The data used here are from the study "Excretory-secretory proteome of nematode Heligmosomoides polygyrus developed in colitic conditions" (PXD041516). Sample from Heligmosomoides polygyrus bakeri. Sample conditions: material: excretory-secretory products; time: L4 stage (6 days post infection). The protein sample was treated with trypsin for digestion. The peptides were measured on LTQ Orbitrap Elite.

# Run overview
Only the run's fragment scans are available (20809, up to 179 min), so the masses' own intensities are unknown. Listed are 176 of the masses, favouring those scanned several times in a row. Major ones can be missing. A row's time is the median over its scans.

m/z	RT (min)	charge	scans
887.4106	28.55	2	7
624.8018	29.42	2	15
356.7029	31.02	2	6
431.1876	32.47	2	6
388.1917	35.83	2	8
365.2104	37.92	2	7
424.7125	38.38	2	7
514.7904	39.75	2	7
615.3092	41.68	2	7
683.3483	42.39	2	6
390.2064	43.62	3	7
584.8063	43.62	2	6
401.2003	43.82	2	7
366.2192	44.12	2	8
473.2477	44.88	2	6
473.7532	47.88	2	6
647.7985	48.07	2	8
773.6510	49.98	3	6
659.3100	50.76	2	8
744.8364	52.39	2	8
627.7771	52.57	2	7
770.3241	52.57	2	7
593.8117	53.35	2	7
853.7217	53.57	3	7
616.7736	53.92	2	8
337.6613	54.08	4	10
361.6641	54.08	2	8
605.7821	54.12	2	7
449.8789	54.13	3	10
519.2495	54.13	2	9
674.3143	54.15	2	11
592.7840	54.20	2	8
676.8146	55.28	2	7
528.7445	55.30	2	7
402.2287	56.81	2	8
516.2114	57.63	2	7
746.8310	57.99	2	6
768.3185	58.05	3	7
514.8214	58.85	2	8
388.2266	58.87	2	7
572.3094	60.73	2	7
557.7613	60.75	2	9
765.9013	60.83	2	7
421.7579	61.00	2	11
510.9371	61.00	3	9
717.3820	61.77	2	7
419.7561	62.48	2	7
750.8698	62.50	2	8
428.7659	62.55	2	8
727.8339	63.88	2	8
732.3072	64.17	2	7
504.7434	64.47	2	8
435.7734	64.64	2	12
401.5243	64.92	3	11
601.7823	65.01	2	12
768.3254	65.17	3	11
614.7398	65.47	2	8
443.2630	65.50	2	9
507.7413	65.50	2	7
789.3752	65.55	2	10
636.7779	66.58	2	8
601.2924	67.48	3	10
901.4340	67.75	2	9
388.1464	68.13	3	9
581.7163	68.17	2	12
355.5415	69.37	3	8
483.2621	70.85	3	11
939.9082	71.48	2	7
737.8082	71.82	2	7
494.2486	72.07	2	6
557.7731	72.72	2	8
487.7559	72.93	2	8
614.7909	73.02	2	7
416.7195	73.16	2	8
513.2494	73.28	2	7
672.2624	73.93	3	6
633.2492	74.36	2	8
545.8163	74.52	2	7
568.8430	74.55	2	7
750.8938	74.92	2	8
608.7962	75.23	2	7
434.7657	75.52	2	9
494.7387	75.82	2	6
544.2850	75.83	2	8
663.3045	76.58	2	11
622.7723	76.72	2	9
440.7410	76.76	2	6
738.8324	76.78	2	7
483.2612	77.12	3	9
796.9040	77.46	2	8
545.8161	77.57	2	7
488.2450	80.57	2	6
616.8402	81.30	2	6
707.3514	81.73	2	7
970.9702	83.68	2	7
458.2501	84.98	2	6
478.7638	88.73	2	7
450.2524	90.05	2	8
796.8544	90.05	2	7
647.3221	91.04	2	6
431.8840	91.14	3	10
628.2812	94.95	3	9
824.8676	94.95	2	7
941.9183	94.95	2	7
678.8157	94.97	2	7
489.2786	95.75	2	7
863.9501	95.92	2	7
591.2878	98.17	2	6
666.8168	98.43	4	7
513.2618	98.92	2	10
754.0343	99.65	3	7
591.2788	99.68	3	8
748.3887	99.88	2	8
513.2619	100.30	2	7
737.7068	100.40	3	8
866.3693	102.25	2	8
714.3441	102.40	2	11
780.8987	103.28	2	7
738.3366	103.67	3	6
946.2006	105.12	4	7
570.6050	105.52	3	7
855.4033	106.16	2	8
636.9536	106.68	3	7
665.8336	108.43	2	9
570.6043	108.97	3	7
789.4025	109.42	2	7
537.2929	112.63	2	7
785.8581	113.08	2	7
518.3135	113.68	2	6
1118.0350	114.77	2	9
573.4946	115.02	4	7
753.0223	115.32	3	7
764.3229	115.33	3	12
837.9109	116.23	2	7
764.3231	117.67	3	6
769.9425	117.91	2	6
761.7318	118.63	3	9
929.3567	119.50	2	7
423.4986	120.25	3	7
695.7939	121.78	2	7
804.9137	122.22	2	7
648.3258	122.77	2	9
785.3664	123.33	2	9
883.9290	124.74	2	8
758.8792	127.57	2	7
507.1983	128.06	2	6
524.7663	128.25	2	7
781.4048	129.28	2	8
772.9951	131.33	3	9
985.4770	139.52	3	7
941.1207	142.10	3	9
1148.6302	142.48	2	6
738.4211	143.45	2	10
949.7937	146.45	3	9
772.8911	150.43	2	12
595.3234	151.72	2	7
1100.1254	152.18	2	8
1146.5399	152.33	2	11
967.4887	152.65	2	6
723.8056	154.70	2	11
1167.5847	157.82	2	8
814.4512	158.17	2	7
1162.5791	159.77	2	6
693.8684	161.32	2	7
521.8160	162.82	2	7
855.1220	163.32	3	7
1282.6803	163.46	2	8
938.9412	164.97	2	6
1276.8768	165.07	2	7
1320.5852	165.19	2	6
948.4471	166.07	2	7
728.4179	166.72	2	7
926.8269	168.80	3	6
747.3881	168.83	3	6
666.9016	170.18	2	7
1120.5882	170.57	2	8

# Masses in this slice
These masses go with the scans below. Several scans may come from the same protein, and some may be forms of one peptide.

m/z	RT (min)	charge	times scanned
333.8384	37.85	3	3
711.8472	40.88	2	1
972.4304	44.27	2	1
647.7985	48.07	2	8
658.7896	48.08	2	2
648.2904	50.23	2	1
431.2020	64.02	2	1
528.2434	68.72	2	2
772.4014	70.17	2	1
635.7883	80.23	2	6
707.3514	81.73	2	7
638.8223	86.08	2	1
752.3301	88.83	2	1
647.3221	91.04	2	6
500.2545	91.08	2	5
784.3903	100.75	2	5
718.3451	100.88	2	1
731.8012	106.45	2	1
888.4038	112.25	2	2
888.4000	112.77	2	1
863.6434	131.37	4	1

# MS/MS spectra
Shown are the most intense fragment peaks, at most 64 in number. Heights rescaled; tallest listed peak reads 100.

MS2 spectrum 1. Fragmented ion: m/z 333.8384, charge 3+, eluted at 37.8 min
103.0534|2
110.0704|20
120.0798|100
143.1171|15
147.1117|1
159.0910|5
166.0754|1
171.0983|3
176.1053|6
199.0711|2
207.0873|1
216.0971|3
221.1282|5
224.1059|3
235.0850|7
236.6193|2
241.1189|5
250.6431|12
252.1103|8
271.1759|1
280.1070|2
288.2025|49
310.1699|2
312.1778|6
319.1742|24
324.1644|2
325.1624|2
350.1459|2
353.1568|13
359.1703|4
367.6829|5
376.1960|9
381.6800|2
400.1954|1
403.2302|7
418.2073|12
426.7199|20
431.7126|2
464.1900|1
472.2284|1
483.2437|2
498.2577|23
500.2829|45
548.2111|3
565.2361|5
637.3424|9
Candidate: FTNHPDLR (very strong)
What each peak is: 288.2025 y(2), 403.2302 y(3), 500.2829 y(4), 250.6431 y(4) 2+, 637.3424 y(5), 319.1742 y(5) 2+, 376.1960 y(6) 2+, 426.7199 y(7) 2+, 271.1759 y(2)-NH3, 310.1699 y(5)-H2O 2+, 367.6829 y(6)-NH3 2+, 418.2073 y(7)-NH3 2+, 221.1282 a(2), 216.0971 int TN, 252.1103 int NH, 350.1459 int HPD, 353.1568 int TNH, 464.1900 int NHPD, 110.0704 imm. H, 120.0798 imm. F

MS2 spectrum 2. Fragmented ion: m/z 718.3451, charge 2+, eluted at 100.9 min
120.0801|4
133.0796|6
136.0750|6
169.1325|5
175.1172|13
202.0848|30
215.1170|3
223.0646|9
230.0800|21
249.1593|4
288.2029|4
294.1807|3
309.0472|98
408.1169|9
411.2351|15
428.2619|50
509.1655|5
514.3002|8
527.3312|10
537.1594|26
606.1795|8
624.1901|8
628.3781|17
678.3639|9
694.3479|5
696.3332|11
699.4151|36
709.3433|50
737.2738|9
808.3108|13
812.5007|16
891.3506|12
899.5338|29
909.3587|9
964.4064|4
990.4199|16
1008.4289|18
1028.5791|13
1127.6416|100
Candidate: unknown

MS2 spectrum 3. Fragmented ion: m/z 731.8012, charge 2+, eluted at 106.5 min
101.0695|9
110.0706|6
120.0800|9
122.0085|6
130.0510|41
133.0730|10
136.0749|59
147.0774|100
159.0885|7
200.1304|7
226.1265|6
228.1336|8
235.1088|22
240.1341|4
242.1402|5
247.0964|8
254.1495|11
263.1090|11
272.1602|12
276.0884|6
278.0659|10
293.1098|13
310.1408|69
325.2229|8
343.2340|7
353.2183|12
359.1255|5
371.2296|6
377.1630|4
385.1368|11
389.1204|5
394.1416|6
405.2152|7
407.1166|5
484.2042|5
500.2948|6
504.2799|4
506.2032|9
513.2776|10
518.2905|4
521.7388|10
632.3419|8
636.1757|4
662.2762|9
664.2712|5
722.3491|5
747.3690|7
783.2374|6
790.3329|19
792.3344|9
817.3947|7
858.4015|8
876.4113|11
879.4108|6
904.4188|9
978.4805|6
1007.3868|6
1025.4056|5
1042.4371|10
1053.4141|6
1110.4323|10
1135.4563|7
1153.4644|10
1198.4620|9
Candidate: LGTVFNDEC[+45.9877]QYQ (very strong)
What each peak is: 147.0774 y(1), 310.1408 y(2), 272.1602 b(3), 371.2296 b(4), 518.2905 b(5), 632.3419 b(6), 747.3690 b(7), 876.4113 b(8), 1025.4056 b(9), 1153.4644 b(10), 130.0510 y(1)-NH3, 293.1098 y(2)-NH3, 254.1495 b(3)-H2O, 353.2183 b(4)-H2O, 500.2948 b(5)-H2O, 858.4015 b(8)-H2O, 1007.3868 b(9)-H2O, 1135.4563 b(10)-H2O, 343.2340 a(4), 278.0659 int C[+45.9877]Q, 405.2152 int GTVF, 101.0695 imm. Q, 120.0800 imm. F, 136.0749 imm. Y

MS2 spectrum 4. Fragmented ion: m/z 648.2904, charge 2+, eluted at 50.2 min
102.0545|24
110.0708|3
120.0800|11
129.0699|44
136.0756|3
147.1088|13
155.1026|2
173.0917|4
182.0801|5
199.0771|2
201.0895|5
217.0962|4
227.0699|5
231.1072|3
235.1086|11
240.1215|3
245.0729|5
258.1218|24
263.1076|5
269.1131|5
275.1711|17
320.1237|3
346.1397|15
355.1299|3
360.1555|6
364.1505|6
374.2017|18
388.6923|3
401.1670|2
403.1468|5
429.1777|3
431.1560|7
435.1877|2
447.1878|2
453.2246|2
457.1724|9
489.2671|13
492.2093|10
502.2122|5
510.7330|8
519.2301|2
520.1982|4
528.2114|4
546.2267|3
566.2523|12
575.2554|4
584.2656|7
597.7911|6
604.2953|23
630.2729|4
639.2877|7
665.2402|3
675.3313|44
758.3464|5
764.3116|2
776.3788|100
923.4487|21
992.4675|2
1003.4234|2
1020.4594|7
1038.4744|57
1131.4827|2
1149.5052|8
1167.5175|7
Candidate: GAEN[+0.9840]FTADDVQK (very strong)
What each peak is: 275.1711 y(2), 489.2671 y(4), 604.2953 y(5), 675.3313 y(6), 776.3788 y(7), 388.6923 y(7) 2+, 923.4487 y(8), 1038.4744 y(9), 1167.5175 y(10), 584.2656 y(10) 2+, 453.2246 y(8)-H2O 2+, 1020.4594 y(9)-H2O, 510.7330 y(9)-H2O 2+, 1149.5052 y(10)-H2O, 575.2554 y(10)-H2O 2+, 639.2877 parent-H2O 2+, 173.0917 int TA, 346.1397 int N[+0.9840]FT-H2O, 364.1505 int N[+0.9840]FT, 401.1670 int ADDV, 403.1468 int TADD, 435.1877 int N[+0.9840]FTA, 102.0545 imm. E, 120.0800 imm. F

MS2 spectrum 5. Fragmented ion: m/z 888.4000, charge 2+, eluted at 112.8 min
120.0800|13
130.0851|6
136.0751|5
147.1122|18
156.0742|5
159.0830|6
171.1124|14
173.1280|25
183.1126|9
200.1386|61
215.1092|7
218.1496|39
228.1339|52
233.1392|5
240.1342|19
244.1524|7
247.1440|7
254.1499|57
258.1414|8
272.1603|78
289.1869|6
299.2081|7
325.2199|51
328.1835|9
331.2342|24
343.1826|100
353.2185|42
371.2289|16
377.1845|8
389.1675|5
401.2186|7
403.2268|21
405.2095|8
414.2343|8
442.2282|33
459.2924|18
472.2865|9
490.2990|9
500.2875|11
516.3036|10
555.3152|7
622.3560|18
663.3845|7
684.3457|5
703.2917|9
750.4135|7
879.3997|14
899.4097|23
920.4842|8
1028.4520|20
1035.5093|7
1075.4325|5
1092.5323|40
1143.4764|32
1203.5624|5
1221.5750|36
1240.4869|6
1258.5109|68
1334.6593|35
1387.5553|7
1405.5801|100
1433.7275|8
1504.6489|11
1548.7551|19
Candidate: LGTVFN[+0.9840]DEC[+45.9877]QYQLAK (very strong)
What each peak is: 147.1122 y(1), 218.1496 y(2), 331.2342 y(3), 459.2924 y(4), 622.3560 y(5), 750.4135 y(6), 899.4097 y(7), 1028.4520 y(8), 1143.4764 y(9), 1258.5109 y(10), 1405.5801 y(11), 703.2917 y(11) 2+, 1504.6489 y(12), 171.1124 b(2), 272.1603 b(3), 371.2289 b(4), 130.0851 y(1)-NH3, 200.1386 y(2)-H2O, 1240.4869 y(10)-H2O, 1387.5553 y(11)-H2O, 254.1499 b(3)-H2O, 353.2185 b(4)-H2O, 500.2875 b(5)-H2O, 879.3997 parent-H2O 2+, 247.1440 int VF, 120.0800 imm. F, 136.0751 imm. Y

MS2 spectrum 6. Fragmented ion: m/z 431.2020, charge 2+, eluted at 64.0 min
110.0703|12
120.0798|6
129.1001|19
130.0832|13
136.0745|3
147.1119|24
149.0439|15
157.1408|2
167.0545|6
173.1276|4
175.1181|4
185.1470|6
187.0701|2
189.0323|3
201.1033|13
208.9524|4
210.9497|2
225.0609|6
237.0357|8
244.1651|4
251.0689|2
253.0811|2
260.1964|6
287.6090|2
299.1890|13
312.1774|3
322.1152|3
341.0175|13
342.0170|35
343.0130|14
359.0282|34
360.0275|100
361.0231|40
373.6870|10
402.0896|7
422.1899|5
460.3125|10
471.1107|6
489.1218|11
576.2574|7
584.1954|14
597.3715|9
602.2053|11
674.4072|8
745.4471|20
Candidate: DC[+45.9877]HSLLK (strong)
What each peak is: 147.1119 y(1), 260.1964 y(2), 460.3125 y(4), 597.3715 y(5), 299.1890 y(5) 2+, 373.6870 y(6) 2+, 402.0896 b(3), 489.1218 b(4), 602.2053 b(5), 471.1107 b(4)-H2O, 584.1954 b(5)-H2O, 237.0357 a(2), 110.0703 imm. H

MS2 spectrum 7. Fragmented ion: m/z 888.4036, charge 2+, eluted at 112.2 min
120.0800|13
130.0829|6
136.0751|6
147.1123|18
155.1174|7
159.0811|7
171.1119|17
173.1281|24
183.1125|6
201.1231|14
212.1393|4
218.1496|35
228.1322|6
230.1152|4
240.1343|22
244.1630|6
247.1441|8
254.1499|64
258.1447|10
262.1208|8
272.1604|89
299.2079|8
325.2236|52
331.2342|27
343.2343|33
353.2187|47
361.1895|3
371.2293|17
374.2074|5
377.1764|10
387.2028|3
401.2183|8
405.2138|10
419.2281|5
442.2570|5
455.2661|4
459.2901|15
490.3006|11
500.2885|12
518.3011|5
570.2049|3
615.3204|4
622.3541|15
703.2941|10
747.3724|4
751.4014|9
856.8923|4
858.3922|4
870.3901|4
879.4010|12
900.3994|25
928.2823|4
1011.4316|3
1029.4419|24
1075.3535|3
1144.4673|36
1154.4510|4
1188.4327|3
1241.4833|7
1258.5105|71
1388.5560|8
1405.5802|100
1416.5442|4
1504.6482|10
The same precursor as scan 5. A modification may sit on another residue here, which would move the fragments between the two sites. The peaks in common include that scan's y(2), y(3), y(4), y(5), y(10), y(11), y(11) 2+ and y(12).
Candidate: LGTVFNDEC[+45.9877]Q[+0.9840]YQLAK (very strong)
What each peak is: 147.1123 y(1), 218.1496 y(2), 331.2342 y(3), 459.2901 y(4), 622.3541 y(5), 751.4014 y(6), 900.3994 y(7), 1029.4419 y(8), 1144.4673 y(9), 1258.5105 y(10), 1405.5802 y(11), 703.2941 y(11) 2+, 1504.6482 y(12), 171.1119 b(2), 272.1604 b(3), 371.2293 b(4), 518.3011 b(5), 747.3724 b(7), 1154.4510 b(10), 201.1231 y(2)-NH3, 1011.4316 y(8)-H2O, 1241.4833 y(10)-NH3, 1388.5560 y(11)-NH3, 254.1499 b(3)-H2O, 353.2187 b(4)-H2O, 500.2885 b(5)-H2O, 615.3204 b(6)-NH3, 858.3922 b(8)-H2O, 244.1630 a(3), 343.2343 a(4), 490.3006 a(5), 879.4010 parent-H2O 2+, 240.1343 int GTV-H2O, 247.1441 int VF, 258.1447 int GTV, 262.1208 int FN, 361.1895 int VFN, 405.2138 int YQL, 120.0800 imm. F, 136.0751 imm. Y

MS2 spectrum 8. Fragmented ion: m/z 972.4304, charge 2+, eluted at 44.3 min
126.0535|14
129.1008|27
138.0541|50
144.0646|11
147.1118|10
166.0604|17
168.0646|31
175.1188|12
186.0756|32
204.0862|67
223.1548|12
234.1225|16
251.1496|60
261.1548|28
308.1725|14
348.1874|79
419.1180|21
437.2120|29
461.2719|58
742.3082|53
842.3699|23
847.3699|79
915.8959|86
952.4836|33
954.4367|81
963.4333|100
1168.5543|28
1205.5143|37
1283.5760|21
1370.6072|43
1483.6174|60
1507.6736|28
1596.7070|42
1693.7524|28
Candidate: IHGEHSDSEGGVYDISNK (strong)
What each peak is: 147.1118 y(1), 261.1548 y(2), 348.1874 y(3), 461.2719 y(4), 952.4836 y(9), 1168.5543 y(11), 1283.5760 y(12), 1370.6072 y(13), 1507.6736 y(14), 1693.7524 y(16), 847.3699 y(16) 2+, 915.8959 y(17) 2+, 251.1496 b(2), 308.1725 b(3), 437.2120 b(4), 1205.5143 b(12), 1483.6174 b(14), 742.3082 b(14) 2+, 1596.7070 b(15), 842.3699 b(16) 2+, 129.1008 y(1)-H2O, 223.1548 a(2), 963.4333 parent-H2O 2+

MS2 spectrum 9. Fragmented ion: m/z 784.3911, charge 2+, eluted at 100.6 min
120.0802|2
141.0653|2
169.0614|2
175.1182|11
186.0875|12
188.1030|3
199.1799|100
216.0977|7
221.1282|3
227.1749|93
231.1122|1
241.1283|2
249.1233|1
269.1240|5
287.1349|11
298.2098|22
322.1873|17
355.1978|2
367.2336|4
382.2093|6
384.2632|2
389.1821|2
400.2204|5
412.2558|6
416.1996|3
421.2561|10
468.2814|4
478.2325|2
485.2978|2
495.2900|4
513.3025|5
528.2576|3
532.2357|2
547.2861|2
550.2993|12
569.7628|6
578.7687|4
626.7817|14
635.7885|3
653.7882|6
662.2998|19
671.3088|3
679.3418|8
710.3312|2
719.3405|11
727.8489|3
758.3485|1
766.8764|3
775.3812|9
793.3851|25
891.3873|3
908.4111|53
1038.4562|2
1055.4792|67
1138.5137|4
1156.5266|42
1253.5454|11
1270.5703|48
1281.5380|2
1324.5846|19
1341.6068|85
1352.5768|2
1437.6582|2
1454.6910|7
Candidate: ILANTFDNEEVFR (very strong)
What each peak is: 175.1182 y(1), 322.1873 y(2), 421.2561 y(3), 550.2993 y(4), 679.3418 y(5), 793.3851 y(6), 908.4111 y(7), 1055.4792 y(8), 1156.5266 y(9), 578.7687 y(9) 2+, 1270.5703 y(10), 635.7885 y(10) 2+, 1341.6068 y(11), 671.3088 y(11) 2+, 1454.6910 y(12), 727.8489 y(12) 2+, 227.1749 b(2), 298.2098 b(3), 412.2558 b(4), 513.3025 b(5), 891.3873 y(7)-NH3, 1038.4562 y(8)-NH3, 1138.5137 y(9)-H2O, 569.7628 y(9)-H2O 2+, 1253.5454 y(10)-NH3, 626.7817 y(10)-H2O 2+, 1324.5846 y(11)-NH3, 662.2998 y(11)-H2O 2+, 1437.6582 y(12)-NH3, 719.3405 y(12)-NH3 2+, 495.2900 b(5)-H2O, 199.1799 a(2), 384.2632 a(4), 775.3812 parent-H2O 2+, 186.0875 int AN, 188.1030 int NT-CO, 216.0977 int NT, 221.1282 int TF-CO, 231.1122 int TF-H2O, 249.1233 int TF, 269.1240 int ANT-H2O, 287.1349 int ANT, 400.2204 int LANT, 120.0802 imm. F

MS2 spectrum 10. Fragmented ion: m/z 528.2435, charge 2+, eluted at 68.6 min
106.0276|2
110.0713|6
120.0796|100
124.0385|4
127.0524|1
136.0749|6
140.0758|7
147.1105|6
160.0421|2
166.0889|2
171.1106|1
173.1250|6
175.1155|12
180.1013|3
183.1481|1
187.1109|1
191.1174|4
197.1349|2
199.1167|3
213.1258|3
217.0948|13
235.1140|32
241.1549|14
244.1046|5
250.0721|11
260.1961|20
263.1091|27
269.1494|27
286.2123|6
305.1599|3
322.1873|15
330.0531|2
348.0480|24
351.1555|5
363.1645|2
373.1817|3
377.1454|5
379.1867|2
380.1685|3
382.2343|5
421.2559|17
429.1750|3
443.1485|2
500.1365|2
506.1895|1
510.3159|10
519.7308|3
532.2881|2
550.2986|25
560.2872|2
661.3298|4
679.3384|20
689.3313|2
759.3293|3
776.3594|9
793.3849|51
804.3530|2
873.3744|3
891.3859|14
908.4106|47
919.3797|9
Against scan 9, the neutral mass is about 512.30 Da lighter. The peaks in common include scan 9's y(2), y(3), y(4), y(5), y(6) and y(7).
Candidate: FDNEEVFR (very strong)
What each peak is: 322.1873 y(2), 421.2559 y(3), 550.2986 y(4), 679.3384 y(5), 793.3849 y(6), 908.4106 y(7), 377.1454 b(3), 506.1895 b(4), 305.1599 y(2)-NH3, 532.2881 y(4)-H2O, 661.3298 y(5)-H2O, 776.3594 y(6)-NH3, 891.3859 y(7)-NH3, 519.7308 parent-NH3 2+, 120.0796 imm. F

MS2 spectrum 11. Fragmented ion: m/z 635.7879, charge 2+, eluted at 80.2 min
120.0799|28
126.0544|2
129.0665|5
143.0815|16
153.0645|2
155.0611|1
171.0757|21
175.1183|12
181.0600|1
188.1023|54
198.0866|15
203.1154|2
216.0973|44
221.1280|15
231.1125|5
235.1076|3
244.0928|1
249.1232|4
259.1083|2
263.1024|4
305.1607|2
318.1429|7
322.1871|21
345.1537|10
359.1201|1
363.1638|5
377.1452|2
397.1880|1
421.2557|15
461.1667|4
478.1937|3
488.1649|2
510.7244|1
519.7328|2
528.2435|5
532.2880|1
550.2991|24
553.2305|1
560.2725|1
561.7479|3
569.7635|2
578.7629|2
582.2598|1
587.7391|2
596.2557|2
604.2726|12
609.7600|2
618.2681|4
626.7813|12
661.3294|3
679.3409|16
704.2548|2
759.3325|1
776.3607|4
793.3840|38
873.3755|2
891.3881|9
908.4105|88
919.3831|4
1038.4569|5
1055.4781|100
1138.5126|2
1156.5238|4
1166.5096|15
Against scan 10, the neutral mass is about 215.09 Da heavier. The peaks in common include scan 10's y(2), y(3), y(4), y(5), y(6) and y(7).
Candidate: NTFDNEEVFR (very strong)
What each peak is: 175.1183 y(1), 322.1871 y(2), 421.2557 y(3), 550.2991 y(4), 679.3409 y(5), 793.3840 y(6), 908.4105 y(7), 1055.4781 y(8), 528.2435 y(8) 2+, 1156.5238 y(9), 578.7629 y(9) 2+, 216.0973 b(2), 363.1638 b(3), 478.1937 b(4), 305.1607 y(2)-NH3, 532.2880 y(4)-H2O, 661.3294 y(5)-H2O, 776.3607 y(6)-NH3, 891.3881 y(7)-NH3, 1038.4569 y(8)-NH3, 519.7328 y(8)-NH3 2+, 1138.5126 y(9)-H2O, 569.7635 y(9)-H2O 2+, 198.0866 b(2)-H2O, 345.1537 b(3)-H2O, 461.1667 b(4)-NH3, 704.2548 b(6)-NH3, 188.1023 a(2), 626.7813 parent-H2O 2+, 221.1280 int TF-CO, 231.1125 int TF-H2O, 235.1076 int FD-CO, 244.0928 int NE, 249.1232 int TF, 263.1024 int FD, 359.1201 int DNE, 377.1452 int FDN, 488.1649 int DNEE, 120.0799 imm. F

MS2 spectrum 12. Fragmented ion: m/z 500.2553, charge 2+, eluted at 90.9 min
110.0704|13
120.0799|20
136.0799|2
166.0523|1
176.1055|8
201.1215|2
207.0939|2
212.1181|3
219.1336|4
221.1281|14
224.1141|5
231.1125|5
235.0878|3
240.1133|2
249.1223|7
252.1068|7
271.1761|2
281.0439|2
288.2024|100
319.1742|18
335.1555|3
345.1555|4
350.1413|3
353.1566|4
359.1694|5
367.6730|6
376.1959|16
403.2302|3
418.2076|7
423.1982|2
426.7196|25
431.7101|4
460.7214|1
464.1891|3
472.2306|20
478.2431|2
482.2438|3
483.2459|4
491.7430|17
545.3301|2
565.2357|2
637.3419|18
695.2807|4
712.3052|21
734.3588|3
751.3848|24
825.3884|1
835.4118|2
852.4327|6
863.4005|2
Same neutral mass as scan 1, at another charge, but 53 min later. The peaks in common include scan 1's y(2), y(3), y(5), y(5) 2+, y(6) 2+ and y(7) 2+.
Candidate: FTNHPDLR (very strong)
What each peak is: 288.2024 y(2), 403.2302 y(3), 637.3419 y(5), 319.1742 y(5) 2+, 751.3848 y(6), 376.1959 y(6) 2+, 852.4327 y(7), 426.7196 y(7) 2+, 249.1223 b(2), 712.3052 b(6), 825.3884 b(7), 271.1761 y(2)-NH3, 734.3588 y(6)-NH3, 835.4118 y(7)-NH3, 418.2076 y(7)-NH3 2+, 231.1125 b(2)-H2O, 345.1555 b(3)-H2O, 695.2807 b(6)-NH3, 221.1281 a(2), 491.7430 parent-NH3 2+, 224.1141 int NH-CO, 252.1068 int NH, 353.1566 int TNH, 464.1891 int NHPD, 110.0704 imm. H, 120.0799 imm. F

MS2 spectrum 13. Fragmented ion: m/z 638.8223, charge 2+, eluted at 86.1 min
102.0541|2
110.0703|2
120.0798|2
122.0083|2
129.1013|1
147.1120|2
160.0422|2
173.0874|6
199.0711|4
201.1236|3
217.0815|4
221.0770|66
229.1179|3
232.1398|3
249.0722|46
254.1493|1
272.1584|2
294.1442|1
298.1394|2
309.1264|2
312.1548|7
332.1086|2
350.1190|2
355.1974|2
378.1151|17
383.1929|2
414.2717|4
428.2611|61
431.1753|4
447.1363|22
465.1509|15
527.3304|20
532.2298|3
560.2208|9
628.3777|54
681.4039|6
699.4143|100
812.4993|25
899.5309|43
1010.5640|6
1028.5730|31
Candidate: C[+45.9877]VESLATVPVGR (very strong)
What each peak is: 232.1398 y(2), 428.2611 y(4), 527.3304 y(5), 628.3777 y(6), 699.4143 y(7), 812.4993 y(8), 899.5309 y(9), 1028.5730 y(10), 249.0722 b(2), 378.1151 b(3), 465.1509 b(4), 681.4039 y(7)-H2O, 1010.5640 y(10)-H2O, 447.1363 b(4)-H2O, 560.2208 b(5)-H2O, 122.0083 a(1), 221.0770 a(2), 350.1190 a(3), 199.0711 int ES-H2O, 201.1236 int SL, 217.0815 int ES, 229.1179 int VE, 254.1493 int PVG, 272.1584 int SLA, 102.0541 imm. E

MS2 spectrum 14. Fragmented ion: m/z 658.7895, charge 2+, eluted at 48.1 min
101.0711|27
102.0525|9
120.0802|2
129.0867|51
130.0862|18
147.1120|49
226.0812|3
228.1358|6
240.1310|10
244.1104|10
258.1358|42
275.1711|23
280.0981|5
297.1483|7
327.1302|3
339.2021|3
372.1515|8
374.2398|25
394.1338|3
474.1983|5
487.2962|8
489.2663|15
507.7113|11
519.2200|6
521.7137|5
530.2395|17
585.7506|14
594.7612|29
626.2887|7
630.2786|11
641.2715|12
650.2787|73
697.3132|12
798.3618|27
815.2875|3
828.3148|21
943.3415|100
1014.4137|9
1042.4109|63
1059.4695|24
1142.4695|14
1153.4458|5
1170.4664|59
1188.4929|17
Relative to scan 4, the neutral mass is about 21.00 Da heavier. Recurring here: that scan's y(2) and y(4). Moved by the same mass, divided by the ion's charge: that scan's y(9) to 1059.4695, y(10) 2+ to 594.7612.
Candidate: GAENFTADDVQK, carrying a sodium ion in place of a proton (+21.982 Da) at an undetermined site (strong)
What each peak is: 147.1120 y(1), 275.1711 y(2), 374.2398 y(3), 489.2663 y(4), 697.3132 y(6), 798.3618 y(7), 1059.4695 y(9), 530.2395 y(9) 2+, 594.7612 y(10) 2+, 630.2786 y(11) 2+, 372.1515 b(4), 519.2200 b(5), 828.3148 b(8), 943.3415 b(9), 1042.4109 b(10), 1170.4664 b(11), 130.0862 y(1)-NH3, 585.7506 y(10)-H2O 2+, 1153.4458 b(11)-NH3, 101.0711 a(2), 1014.4137 a(10), 1142.4695 a(11), 650.2787 parent-NH3 2+, 228.1358 int VQ, 120.0802 imm. F

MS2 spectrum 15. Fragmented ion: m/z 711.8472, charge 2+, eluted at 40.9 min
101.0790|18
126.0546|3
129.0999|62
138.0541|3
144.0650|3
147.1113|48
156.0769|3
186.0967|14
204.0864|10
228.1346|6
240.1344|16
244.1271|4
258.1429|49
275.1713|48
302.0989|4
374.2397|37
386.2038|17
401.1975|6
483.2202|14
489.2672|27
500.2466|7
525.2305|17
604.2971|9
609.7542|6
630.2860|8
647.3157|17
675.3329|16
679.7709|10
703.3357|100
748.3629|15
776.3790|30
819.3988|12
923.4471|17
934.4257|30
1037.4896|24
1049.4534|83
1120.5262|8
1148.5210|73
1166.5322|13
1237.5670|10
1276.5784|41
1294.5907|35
Compared with scan 14, the neutral mass is about 106.12 Da heavier. Recurring here: that scan's y(1), y(2), y(3) and y(4). Moved by the same mass: scan 14's b(8) to 934.4257 (b(9) here), b(9) to 1049.4534 (b(10) here), b(10) to 1148.5210 (b(11) here), b(11) to 1276.5784 (b(12) here).
Candidate: KGAENFTADDVQK (very strong)
What each peak is: 147.1113 y(1), 275.1713 y(2), 374.2397 y(3), 489.2672 y(4), 604.2971 y(5), 675.3329 y(6), 776.3790 y(7), 923.4471 y(8), 1037.4896 y(9), 1166.5322 y(10), 1237.5670 y(11), 1294.5907 y(12), 386.2038 b(4), 500.2466 b(5), 647.3157 b(6), 748.3629 b(7), 819.3988 b(8), 934.4257 b(9), 1049.4534 b(10), 525.2305 b(10) 2+, 1148.5210 b(11), 1276.5784 b(12), 258.1429 y(2)-NH3, 240.1344 b(3)-NH3, 483.2202 b(5)-NH3, 630.2860 b(6)-NH3, 401.1975 b(8)-H2O 2+, 1120.5262 a(11), 703.3357 parent-NH3 2+, 228.1346 int VQ, 302.0989 int ADD

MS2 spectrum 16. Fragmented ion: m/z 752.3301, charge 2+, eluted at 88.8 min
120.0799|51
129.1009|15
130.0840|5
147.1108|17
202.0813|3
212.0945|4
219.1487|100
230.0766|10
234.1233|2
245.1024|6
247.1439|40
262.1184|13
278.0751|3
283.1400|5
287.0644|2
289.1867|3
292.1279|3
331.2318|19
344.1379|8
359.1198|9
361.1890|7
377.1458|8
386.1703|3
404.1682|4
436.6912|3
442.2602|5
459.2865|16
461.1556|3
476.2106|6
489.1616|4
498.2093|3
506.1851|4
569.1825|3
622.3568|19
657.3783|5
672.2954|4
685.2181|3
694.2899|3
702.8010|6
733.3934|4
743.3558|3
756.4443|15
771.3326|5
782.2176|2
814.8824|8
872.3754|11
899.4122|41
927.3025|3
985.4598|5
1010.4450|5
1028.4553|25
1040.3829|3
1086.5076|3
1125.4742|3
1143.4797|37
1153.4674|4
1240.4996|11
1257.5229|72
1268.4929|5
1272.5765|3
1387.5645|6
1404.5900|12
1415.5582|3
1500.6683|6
Relative to scan 5, the neutral mass is about 272.14 Da lighter. Shared peaks include that scan's y(1), y(3), y(4), y(5), y(7), y(8) and y(9).
Candidate: VFNDEC[+45.9877]QYQLAK (strong)
What each peak is: 147.1108 y(1), 331.2318 y(3), 459.2865 y(4), 622.3568 y(5), 899.4122 y(7), 1028.4553 y(8), 1143.4797 y(9), 1257.5229 y(10), 1404.5900 y(11), 702.8010 y(11) 2+, 247.1439 b(2), 361.1890 b(3), 476.2106 b(4), 129.1009 y(1)-H2O, 130.0840 y(1)-NH3, 442.2602 y(4)-NH3, 733.3934 y(6)-NH3, 1010.4450 y(8)-H2O, 1125.4742 y(9)-H2O, 1240.4996 y(10)-NH3, 1387.5645 y(11)-NH3, 694.2899 y(11)-NH3 2+, 1268.4929 b(10)-H2O, 219.1487 a(2), 202.0813 int ND-CO, 230.0766 int ND, 234.1233 int FN-CO, 262.1184 int FN, 292.1279 int QY, 359.1198 int NDE, 377.1458 int FND, 506.1851 int FNDE, 569.1825 int C[+45.9877]QYQ, 120.0799 imm. F

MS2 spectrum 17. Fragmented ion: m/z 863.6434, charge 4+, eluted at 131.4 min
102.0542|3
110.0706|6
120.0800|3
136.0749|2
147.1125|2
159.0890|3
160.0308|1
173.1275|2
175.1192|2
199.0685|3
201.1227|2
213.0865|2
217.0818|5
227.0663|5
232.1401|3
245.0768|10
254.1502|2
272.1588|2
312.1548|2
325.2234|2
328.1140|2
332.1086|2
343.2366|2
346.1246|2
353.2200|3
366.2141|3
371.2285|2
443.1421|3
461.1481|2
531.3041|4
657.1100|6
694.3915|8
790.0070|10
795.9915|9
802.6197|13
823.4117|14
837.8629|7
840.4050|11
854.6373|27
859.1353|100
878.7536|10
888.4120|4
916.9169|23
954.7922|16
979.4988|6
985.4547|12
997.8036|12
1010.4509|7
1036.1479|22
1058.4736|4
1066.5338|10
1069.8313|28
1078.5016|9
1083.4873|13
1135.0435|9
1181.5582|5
Candidate: EDTDEDIDHIISVHGWGVDHDSGVEYWIGR (very strong)
What each peak is: 175.1192 y(1), 232.1401 y(2), 531.3041 y(4), 823.4117 y(6), 979.4988 y(8), 1066.5338 y(9), 1181.5582 y(10), 888.4120 y(15) 2+, 916.9169 y(16) 2+, 985.4547 y(17) 2+, 1078.5016 y(19) 2+, 1135.0435 y(20) 2+, 840.4050 y(22) 3+, 878.7536 y(23) 3+, 954.7922 y(25) 3+, 997.8036 y(26) 3+, 1036.1479 y(27) 3+, 1069.8313 y(28) 3+, 802.6197 y(28) 4+, 245.0768 b(2), 346.1246 b(3), 461.1481 b(4), 227.0663 b(2)-H2O, 328.1140 b(3)-H2O, 443.1421 b(4)-H2O, 1058.4736 b(19)-H2O 2+, 102.0542 a(1), 217.0818 a(2), 859.1353 parent-H2O 4+, 173.1275 int IS-CO, 201.1227 int IS, 332.1086 int DTD, 110.0706 imm. H, 136.0749 imm. Y, 159.0890 imm. W

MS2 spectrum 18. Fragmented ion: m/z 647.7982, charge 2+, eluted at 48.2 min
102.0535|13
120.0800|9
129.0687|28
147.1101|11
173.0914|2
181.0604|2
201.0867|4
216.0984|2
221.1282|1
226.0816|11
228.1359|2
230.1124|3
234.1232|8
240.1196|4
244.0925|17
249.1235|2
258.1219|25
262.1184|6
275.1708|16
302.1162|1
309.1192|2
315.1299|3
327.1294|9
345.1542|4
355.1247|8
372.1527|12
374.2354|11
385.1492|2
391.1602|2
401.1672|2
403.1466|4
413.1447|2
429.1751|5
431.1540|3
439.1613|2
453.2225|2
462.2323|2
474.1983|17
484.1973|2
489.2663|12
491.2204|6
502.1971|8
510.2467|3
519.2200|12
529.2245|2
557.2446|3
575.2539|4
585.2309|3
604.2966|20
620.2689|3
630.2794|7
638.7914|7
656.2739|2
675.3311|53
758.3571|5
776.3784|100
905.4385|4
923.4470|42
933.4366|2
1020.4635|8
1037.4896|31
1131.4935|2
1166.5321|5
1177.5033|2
Compared with scan 4, the neutral mass is about 0.98 Da lighter. Shared peaks include scan 4's y(2), y(4), y(5), y(6), y(7) and y(8). Moved by the same mass: that scan's y(9) to 1037.4896, y(10) to 1166.5321.
Candidate: GAENFTADDVQK (very strong)
What each peak is: 147.1101 y(1), 275.1708 y(2), 374.2354 y(3), 489.2663 y(4), 604.2966 y(5), 675.3311 y(6), 776.3784 y(7), 923.4470 y(8), 462.2323 y(8) 2+, 1037.4896 y(9), 1166.5321 y(10), 372.1527 b(4), 519.2200 b(5), 620.2689 b(6), 905.4385 y(8)-H2O, 453.2225 y(8)-H2O 2+, 1020.4635 y(9)-NH3, 510.2467 y(9)-H2O 2+, 575.2539 y(10)-NH3 2+, 355.1247 b(4)-NH3, 502.1971 b(5)-NH3, 230.1124 a(3), 638.7914 parent-H2O 2+, 173.0914 int TA, 201.0867 int AE, 216.0984 int EN-CO, 221.1282 int FT-CO, 226.0816 int EN-H2O, 228.1359 int VQ, 234.1232 int NF-CO, 244.0925 int EN, 249.1235 int FT, 262.1184 int NF, 315.1299 int AEN, 391.1602 int ENF, 401.1672 int ADDV, 403.1466 int TADD, 102.0535 imm. E, 120.0800 imm. F

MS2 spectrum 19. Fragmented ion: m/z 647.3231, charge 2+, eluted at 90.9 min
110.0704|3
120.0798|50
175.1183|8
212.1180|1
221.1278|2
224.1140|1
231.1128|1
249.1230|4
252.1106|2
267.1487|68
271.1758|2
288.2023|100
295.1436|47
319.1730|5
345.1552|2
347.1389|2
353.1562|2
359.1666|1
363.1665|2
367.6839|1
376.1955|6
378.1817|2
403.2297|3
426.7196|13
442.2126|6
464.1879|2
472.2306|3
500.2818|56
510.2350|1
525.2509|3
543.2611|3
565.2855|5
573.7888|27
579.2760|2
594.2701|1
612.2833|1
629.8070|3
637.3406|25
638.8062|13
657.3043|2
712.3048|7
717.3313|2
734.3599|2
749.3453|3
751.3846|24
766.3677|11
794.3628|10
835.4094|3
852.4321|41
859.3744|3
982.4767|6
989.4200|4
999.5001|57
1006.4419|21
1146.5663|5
Compared with scan 12, this peptide measures about 294.14 Da heavier. The peaks in common include scan 12's y(2), y(3), y(5), y(5) 2+, y(6), y(6) 2+, y(7) and y(7) 2+. Moved by the same mass: scan 12's b(2) to 543.2611 (b(4) here), b(6) to 1006.4419 (b(8) here).
Candidate: FFFTNHPDLR (very strong)
What each peak is: 175.1183 y(1), 288.2023 y(2), 403.2297 y(3), 500.2818 y(4), 637.3406 y(5), 319.1730 y(5) 2+, 751.3846 y(6), 376.1955 y(6) 2+, 852.4321 y(7), 426.7196 y(7) 2+, 999.5001 y(8), 1146.5663 y(9), 573.7888 y(9) 2+, 295.1436 b(2), 442.2126 b(3), 543.2611 b(4), 657.3043 b(5), 794.3628 b(6), 1006.4419 b(8), 271.1758 y(2)-NH3, 734.3599 y(6)-NH3, 367.6839 y(6)-NH3 2+, 835.4094 y(7)-NH3, 982.4767 y(8)-NH3, 525.2509 b(4)-H2O, 989.4200 b(8)-NH3, 267.1487 a(2), 766.3677 a(6), 638.8062 parent-NH3 2+, 221.1278 int FT-CO, 224.1140 int NH-CO, 231.1128 int FT-H2O, 249.1230 int FT, 252.1106 int NH, 345.1552 int FTN-H2O, 353.1562 int TNH, 363.1665 int FTN, 464.1879 int NHPD, 510.2350 int FFTN, 110.0704 imm. H, 120.0798 imm. F

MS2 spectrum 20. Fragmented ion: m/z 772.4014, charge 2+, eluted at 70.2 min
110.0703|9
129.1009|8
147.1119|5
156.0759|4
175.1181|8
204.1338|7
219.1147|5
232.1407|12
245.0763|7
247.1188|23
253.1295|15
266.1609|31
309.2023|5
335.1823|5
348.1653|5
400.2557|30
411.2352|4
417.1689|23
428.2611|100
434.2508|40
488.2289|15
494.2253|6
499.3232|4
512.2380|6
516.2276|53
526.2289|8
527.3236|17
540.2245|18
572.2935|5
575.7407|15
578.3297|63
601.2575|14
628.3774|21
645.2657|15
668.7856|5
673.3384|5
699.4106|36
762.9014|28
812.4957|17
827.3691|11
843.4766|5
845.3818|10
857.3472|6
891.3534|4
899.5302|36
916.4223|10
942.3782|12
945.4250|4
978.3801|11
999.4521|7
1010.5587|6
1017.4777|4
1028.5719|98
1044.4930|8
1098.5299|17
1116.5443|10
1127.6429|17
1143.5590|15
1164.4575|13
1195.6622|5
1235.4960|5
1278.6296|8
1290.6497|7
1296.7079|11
Against scan 13, this peptide measures about 267.16 Da heavier. Shared peaks include that scan's y(2), y(4), y(5), y(6), y(7), y(8), y(9) and y(10). Shifted by that mass: scan 13's b(2) to 516.2276 (b(4) here), b(3) to 645.2657 (b(5) here).
Candidate: KHC[+47.9847]VESLATVPVGR (strong)
What each peak is: 175.1181 y(1), 232.1407 y(2), 428.2611 y(4), 527.3236 y(5), 628.3774 y(6), 699.4106 y(7), 812.4957 y(8), 899.5302 y(9), 1028.5719 y(10), 1127.6429 y(11), 1278.6296 y(12), 266.1609 b(2), 516.2276 b(4), 645.2657 b(5), 845.3818 b(7), 916.4223 b(8), 1017.4777 b(9), 1116.5443 b(10), 411.2352 y(4)-NH3, 1010.5587 y(10)-H2O, 827.3691 b(7)-H2O, 999.4521 b(9)-H2O, 1098.5299 b(10)-H2O, 488.2289 a(4), 110.0703 imm. H

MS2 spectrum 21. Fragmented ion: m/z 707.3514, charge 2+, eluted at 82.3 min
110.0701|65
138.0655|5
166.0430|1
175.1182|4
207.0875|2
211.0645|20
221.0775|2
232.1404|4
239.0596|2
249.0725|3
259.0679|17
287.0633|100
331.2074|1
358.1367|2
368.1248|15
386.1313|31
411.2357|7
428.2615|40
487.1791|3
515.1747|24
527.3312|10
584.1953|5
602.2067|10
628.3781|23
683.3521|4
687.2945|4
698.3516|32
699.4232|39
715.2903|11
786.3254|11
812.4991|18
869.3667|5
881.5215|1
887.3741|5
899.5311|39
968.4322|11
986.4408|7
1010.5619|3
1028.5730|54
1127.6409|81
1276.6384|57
Compared with scan 13, the neutral mass is about 137.06 Da heavier. Recurring here: that scan's y(2), y(4), y(5), y(6), y(8), y(9) and y(10). Moved by the same mass: scan 13's b(2) to 386.1313 (b(3) here), b(3) to 515.1747 (b(4) here), b(4) to 602.2067 (b(5) here).
Candidate: HC[+45.9877]VESLATVPVGR (very strong)
What each peak is: 175.1182 y(1), 232.1404 y(2), 331.2074 y(3), 428.2615 y(4), 527.3312 y(5), 628.3781 y(6), 812.4991 y(8), 899.5311 y(9), 1028.5730 y(10), 1127.6409 y(11), 1276.6384 y(12), 287.0633 b(2), 386.1313 b(3), 515.1747 b(4), 602.2067 b(5), 715.2903 b(6), 786.3254 b(7), 887.3741 b(8), 986.4408 b(9), 411.2357 y(4)-NH3, 881.5215 y(9)-H2O, 1010.5619 y(10)-H2O, 368.1248 b(3)-H2O, 584.1953 b(5)-H2O, 869.3667 b(8)-H2O, 968.4322 b(9)-H2O, 259.0679 a(2), 358.1367 a(3), 487.1791 a(4), 687.2945 a(6), 698.3516 parent-H2O 2+, 221.0775 int C[+45.9877]V-CO, 249.0725 int C[+45.9877]V, 110.0701 imm. H

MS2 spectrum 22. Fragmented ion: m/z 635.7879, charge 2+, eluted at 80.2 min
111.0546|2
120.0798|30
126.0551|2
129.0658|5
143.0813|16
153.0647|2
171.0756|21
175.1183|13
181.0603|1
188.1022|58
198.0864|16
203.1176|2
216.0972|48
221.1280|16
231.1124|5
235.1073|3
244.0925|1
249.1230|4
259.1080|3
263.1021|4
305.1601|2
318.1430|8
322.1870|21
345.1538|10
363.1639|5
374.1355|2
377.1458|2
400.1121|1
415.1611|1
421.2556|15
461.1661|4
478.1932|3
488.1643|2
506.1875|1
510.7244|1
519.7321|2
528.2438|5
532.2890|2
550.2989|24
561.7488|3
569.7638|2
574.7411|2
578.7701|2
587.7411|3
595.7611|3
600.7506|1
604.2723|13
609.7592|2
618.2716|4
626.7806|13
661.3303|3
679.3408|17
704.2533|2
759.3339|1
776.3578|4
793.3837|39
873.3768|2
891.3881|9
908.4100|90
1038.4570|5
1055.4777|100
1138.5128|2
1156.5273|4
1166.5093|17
Same precursor as scan 11 and at about the same time. Shared peaks include scan 11's y(4), y(5), y(6), y(7), y(8), y(8) 2+, y(9) and y(9) 2+.
Candidate: NTFDNEEVFR (very strong)
What each peak is: 175.1183 y(1), 322.1870 y(2), 421.2556 y(3), 550.2989 y(4), 679.3408 y(5), 793.3837 y(6), 908.4100 y(7), 1055.4777 y(8), 528.2438 y(8) 2+, 1156.5273 y(9), 578.7701 y(9) 2+, 216.0972 b(2), 363.1639 b(3), 478.1932 b(4), 305.1601 y(2)-NH3, 532.2890 y(4)-H2O, 661.3303 y(5)-H2O, 776.3578 y(6)-NH3, 891.3881 y(7)-NH3, 1038.4570 y(8)-NH3, 519.7321 y(8)-NH3 2+, 1138.5128 y(9)-H2O, 569.7638 y(9)-H2O 2+, 198.0864 b(2)-H2O, 345.1538 b(3)-H2O, 461.1661 b(4)-NH3, 704.2533 b(6)-NH3, 188.1022 a(2), 626.7806 parent-H2O 2+, 221.1280 int TF-CO, 231.1124 int TF-H2O, 235.1073 int FD-CO, 244.0925 int NE, 249.1230 int TF, 263.1021 int FD, 377.1458 int FDN, 488.1643 int DNEE, 506.1875 int FDNE, 120.0798 imm. F

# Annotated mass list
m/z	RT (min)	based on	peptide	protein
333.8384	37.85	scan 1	FTNHPDLR	GLOBIN domain-containing protein (A0A183F277)
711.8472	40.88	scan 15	KGAENFTADDVQK	GLOBIN domain-containing protein (A0A183F277)
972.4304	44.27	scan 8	IHGEHSDSEGGVYDISNK	arginine kinase (A0A183GCV2)
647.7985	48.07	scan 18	GAENFTADDVQK	GLOBIN domain-containing protein (A0A183F277)
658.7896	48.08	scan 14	GAENFTADDVQK and a sodium ion in place of a proton (+21.982 Da), position not fixed by the fragments	GLOBIN domain-containing protein (A0A183F277)
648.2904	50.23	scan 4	GAEN[+0.9840]FTADDVQK	GLOBIN domain-containing protein (A0A183F277)
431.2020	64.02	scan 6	DC[+45.9877]HSLLK	arginine kinase (A0A183GCV2)
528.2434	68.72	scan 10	FDNEEVFR	GLOBIN domain-containing protein (A0A183F277)
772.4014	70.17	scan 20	KHC[+47.9847]VESLATVPVGR	GLOBIN domain-containing protein (A0A183F277)
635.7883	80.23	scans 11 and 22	NTFDNEEVFR	GLOBIN domain-containing protein (A0A183F277)
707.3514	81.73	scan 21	HC[+45.9877]VESLATVPVGR	GLOBIN domain-containing protein (A0A183F277)
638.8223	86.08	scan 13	C[+45.9877]VESLATVPVGR	GLOBIN domain-containing protein (A0A183F277)
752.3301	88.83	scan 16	VFNDEC[+45.9877]QYQLAK	GLOBIN domain-containing protein (A0A183F277)
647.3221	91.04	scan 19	FFFTNHPDLR	GLOBIN domain-containing protein (A0A183F277)
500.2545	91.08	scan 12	FTNHPDLR	GLOBIN domain-containing protein (A0A183F277)
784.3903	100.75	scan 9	ILANTFDNEEVFR	GLOBIN domain-containing protein (A0A183F277)
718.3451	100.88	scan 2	unknown	-
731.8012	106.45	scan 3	LGTVFNDEC[+45.9877]QYQ	GLOBIN domain-containing protein (A0A183F277)
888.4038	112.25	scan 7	LGTVFNDEC[+45.9877]Q[+0.9840]YQLAK	GLOBIN domain-containing protein (A0A183F277)
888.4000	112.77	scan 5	LGTVFN[+0.9840]DEC[+45.9877]QYQLAK	GLOBIN domain-containing protein (A0A183F277)
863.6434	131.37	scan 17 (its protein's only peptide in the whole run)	EDTDEDIDHIISVHGWGVDHDSGVEYWIGR	cathepsin X (A0A183FHF3) (rests on one peptide)

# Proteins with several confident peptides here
- Scans 1, 3, 4, 5, 7, 9, 10, 11, 12, 13, 14, 15, 16, 18, 19, 20, 21 and 22: 13 peptides of GLOBIN domain-containing protein (HPBE_LOCUS208, A0A183F277). These scans cover residues 6-19, 31-40, 44-56, 73-85 and 133-147 of its 153 residues.
- Scans 6 and 8: 2 peptides of arginine kinase (HPBE_LOCUS20030, A0A183GCV2). These scans cover residues 51-57 and 343-360 of its 388 residues.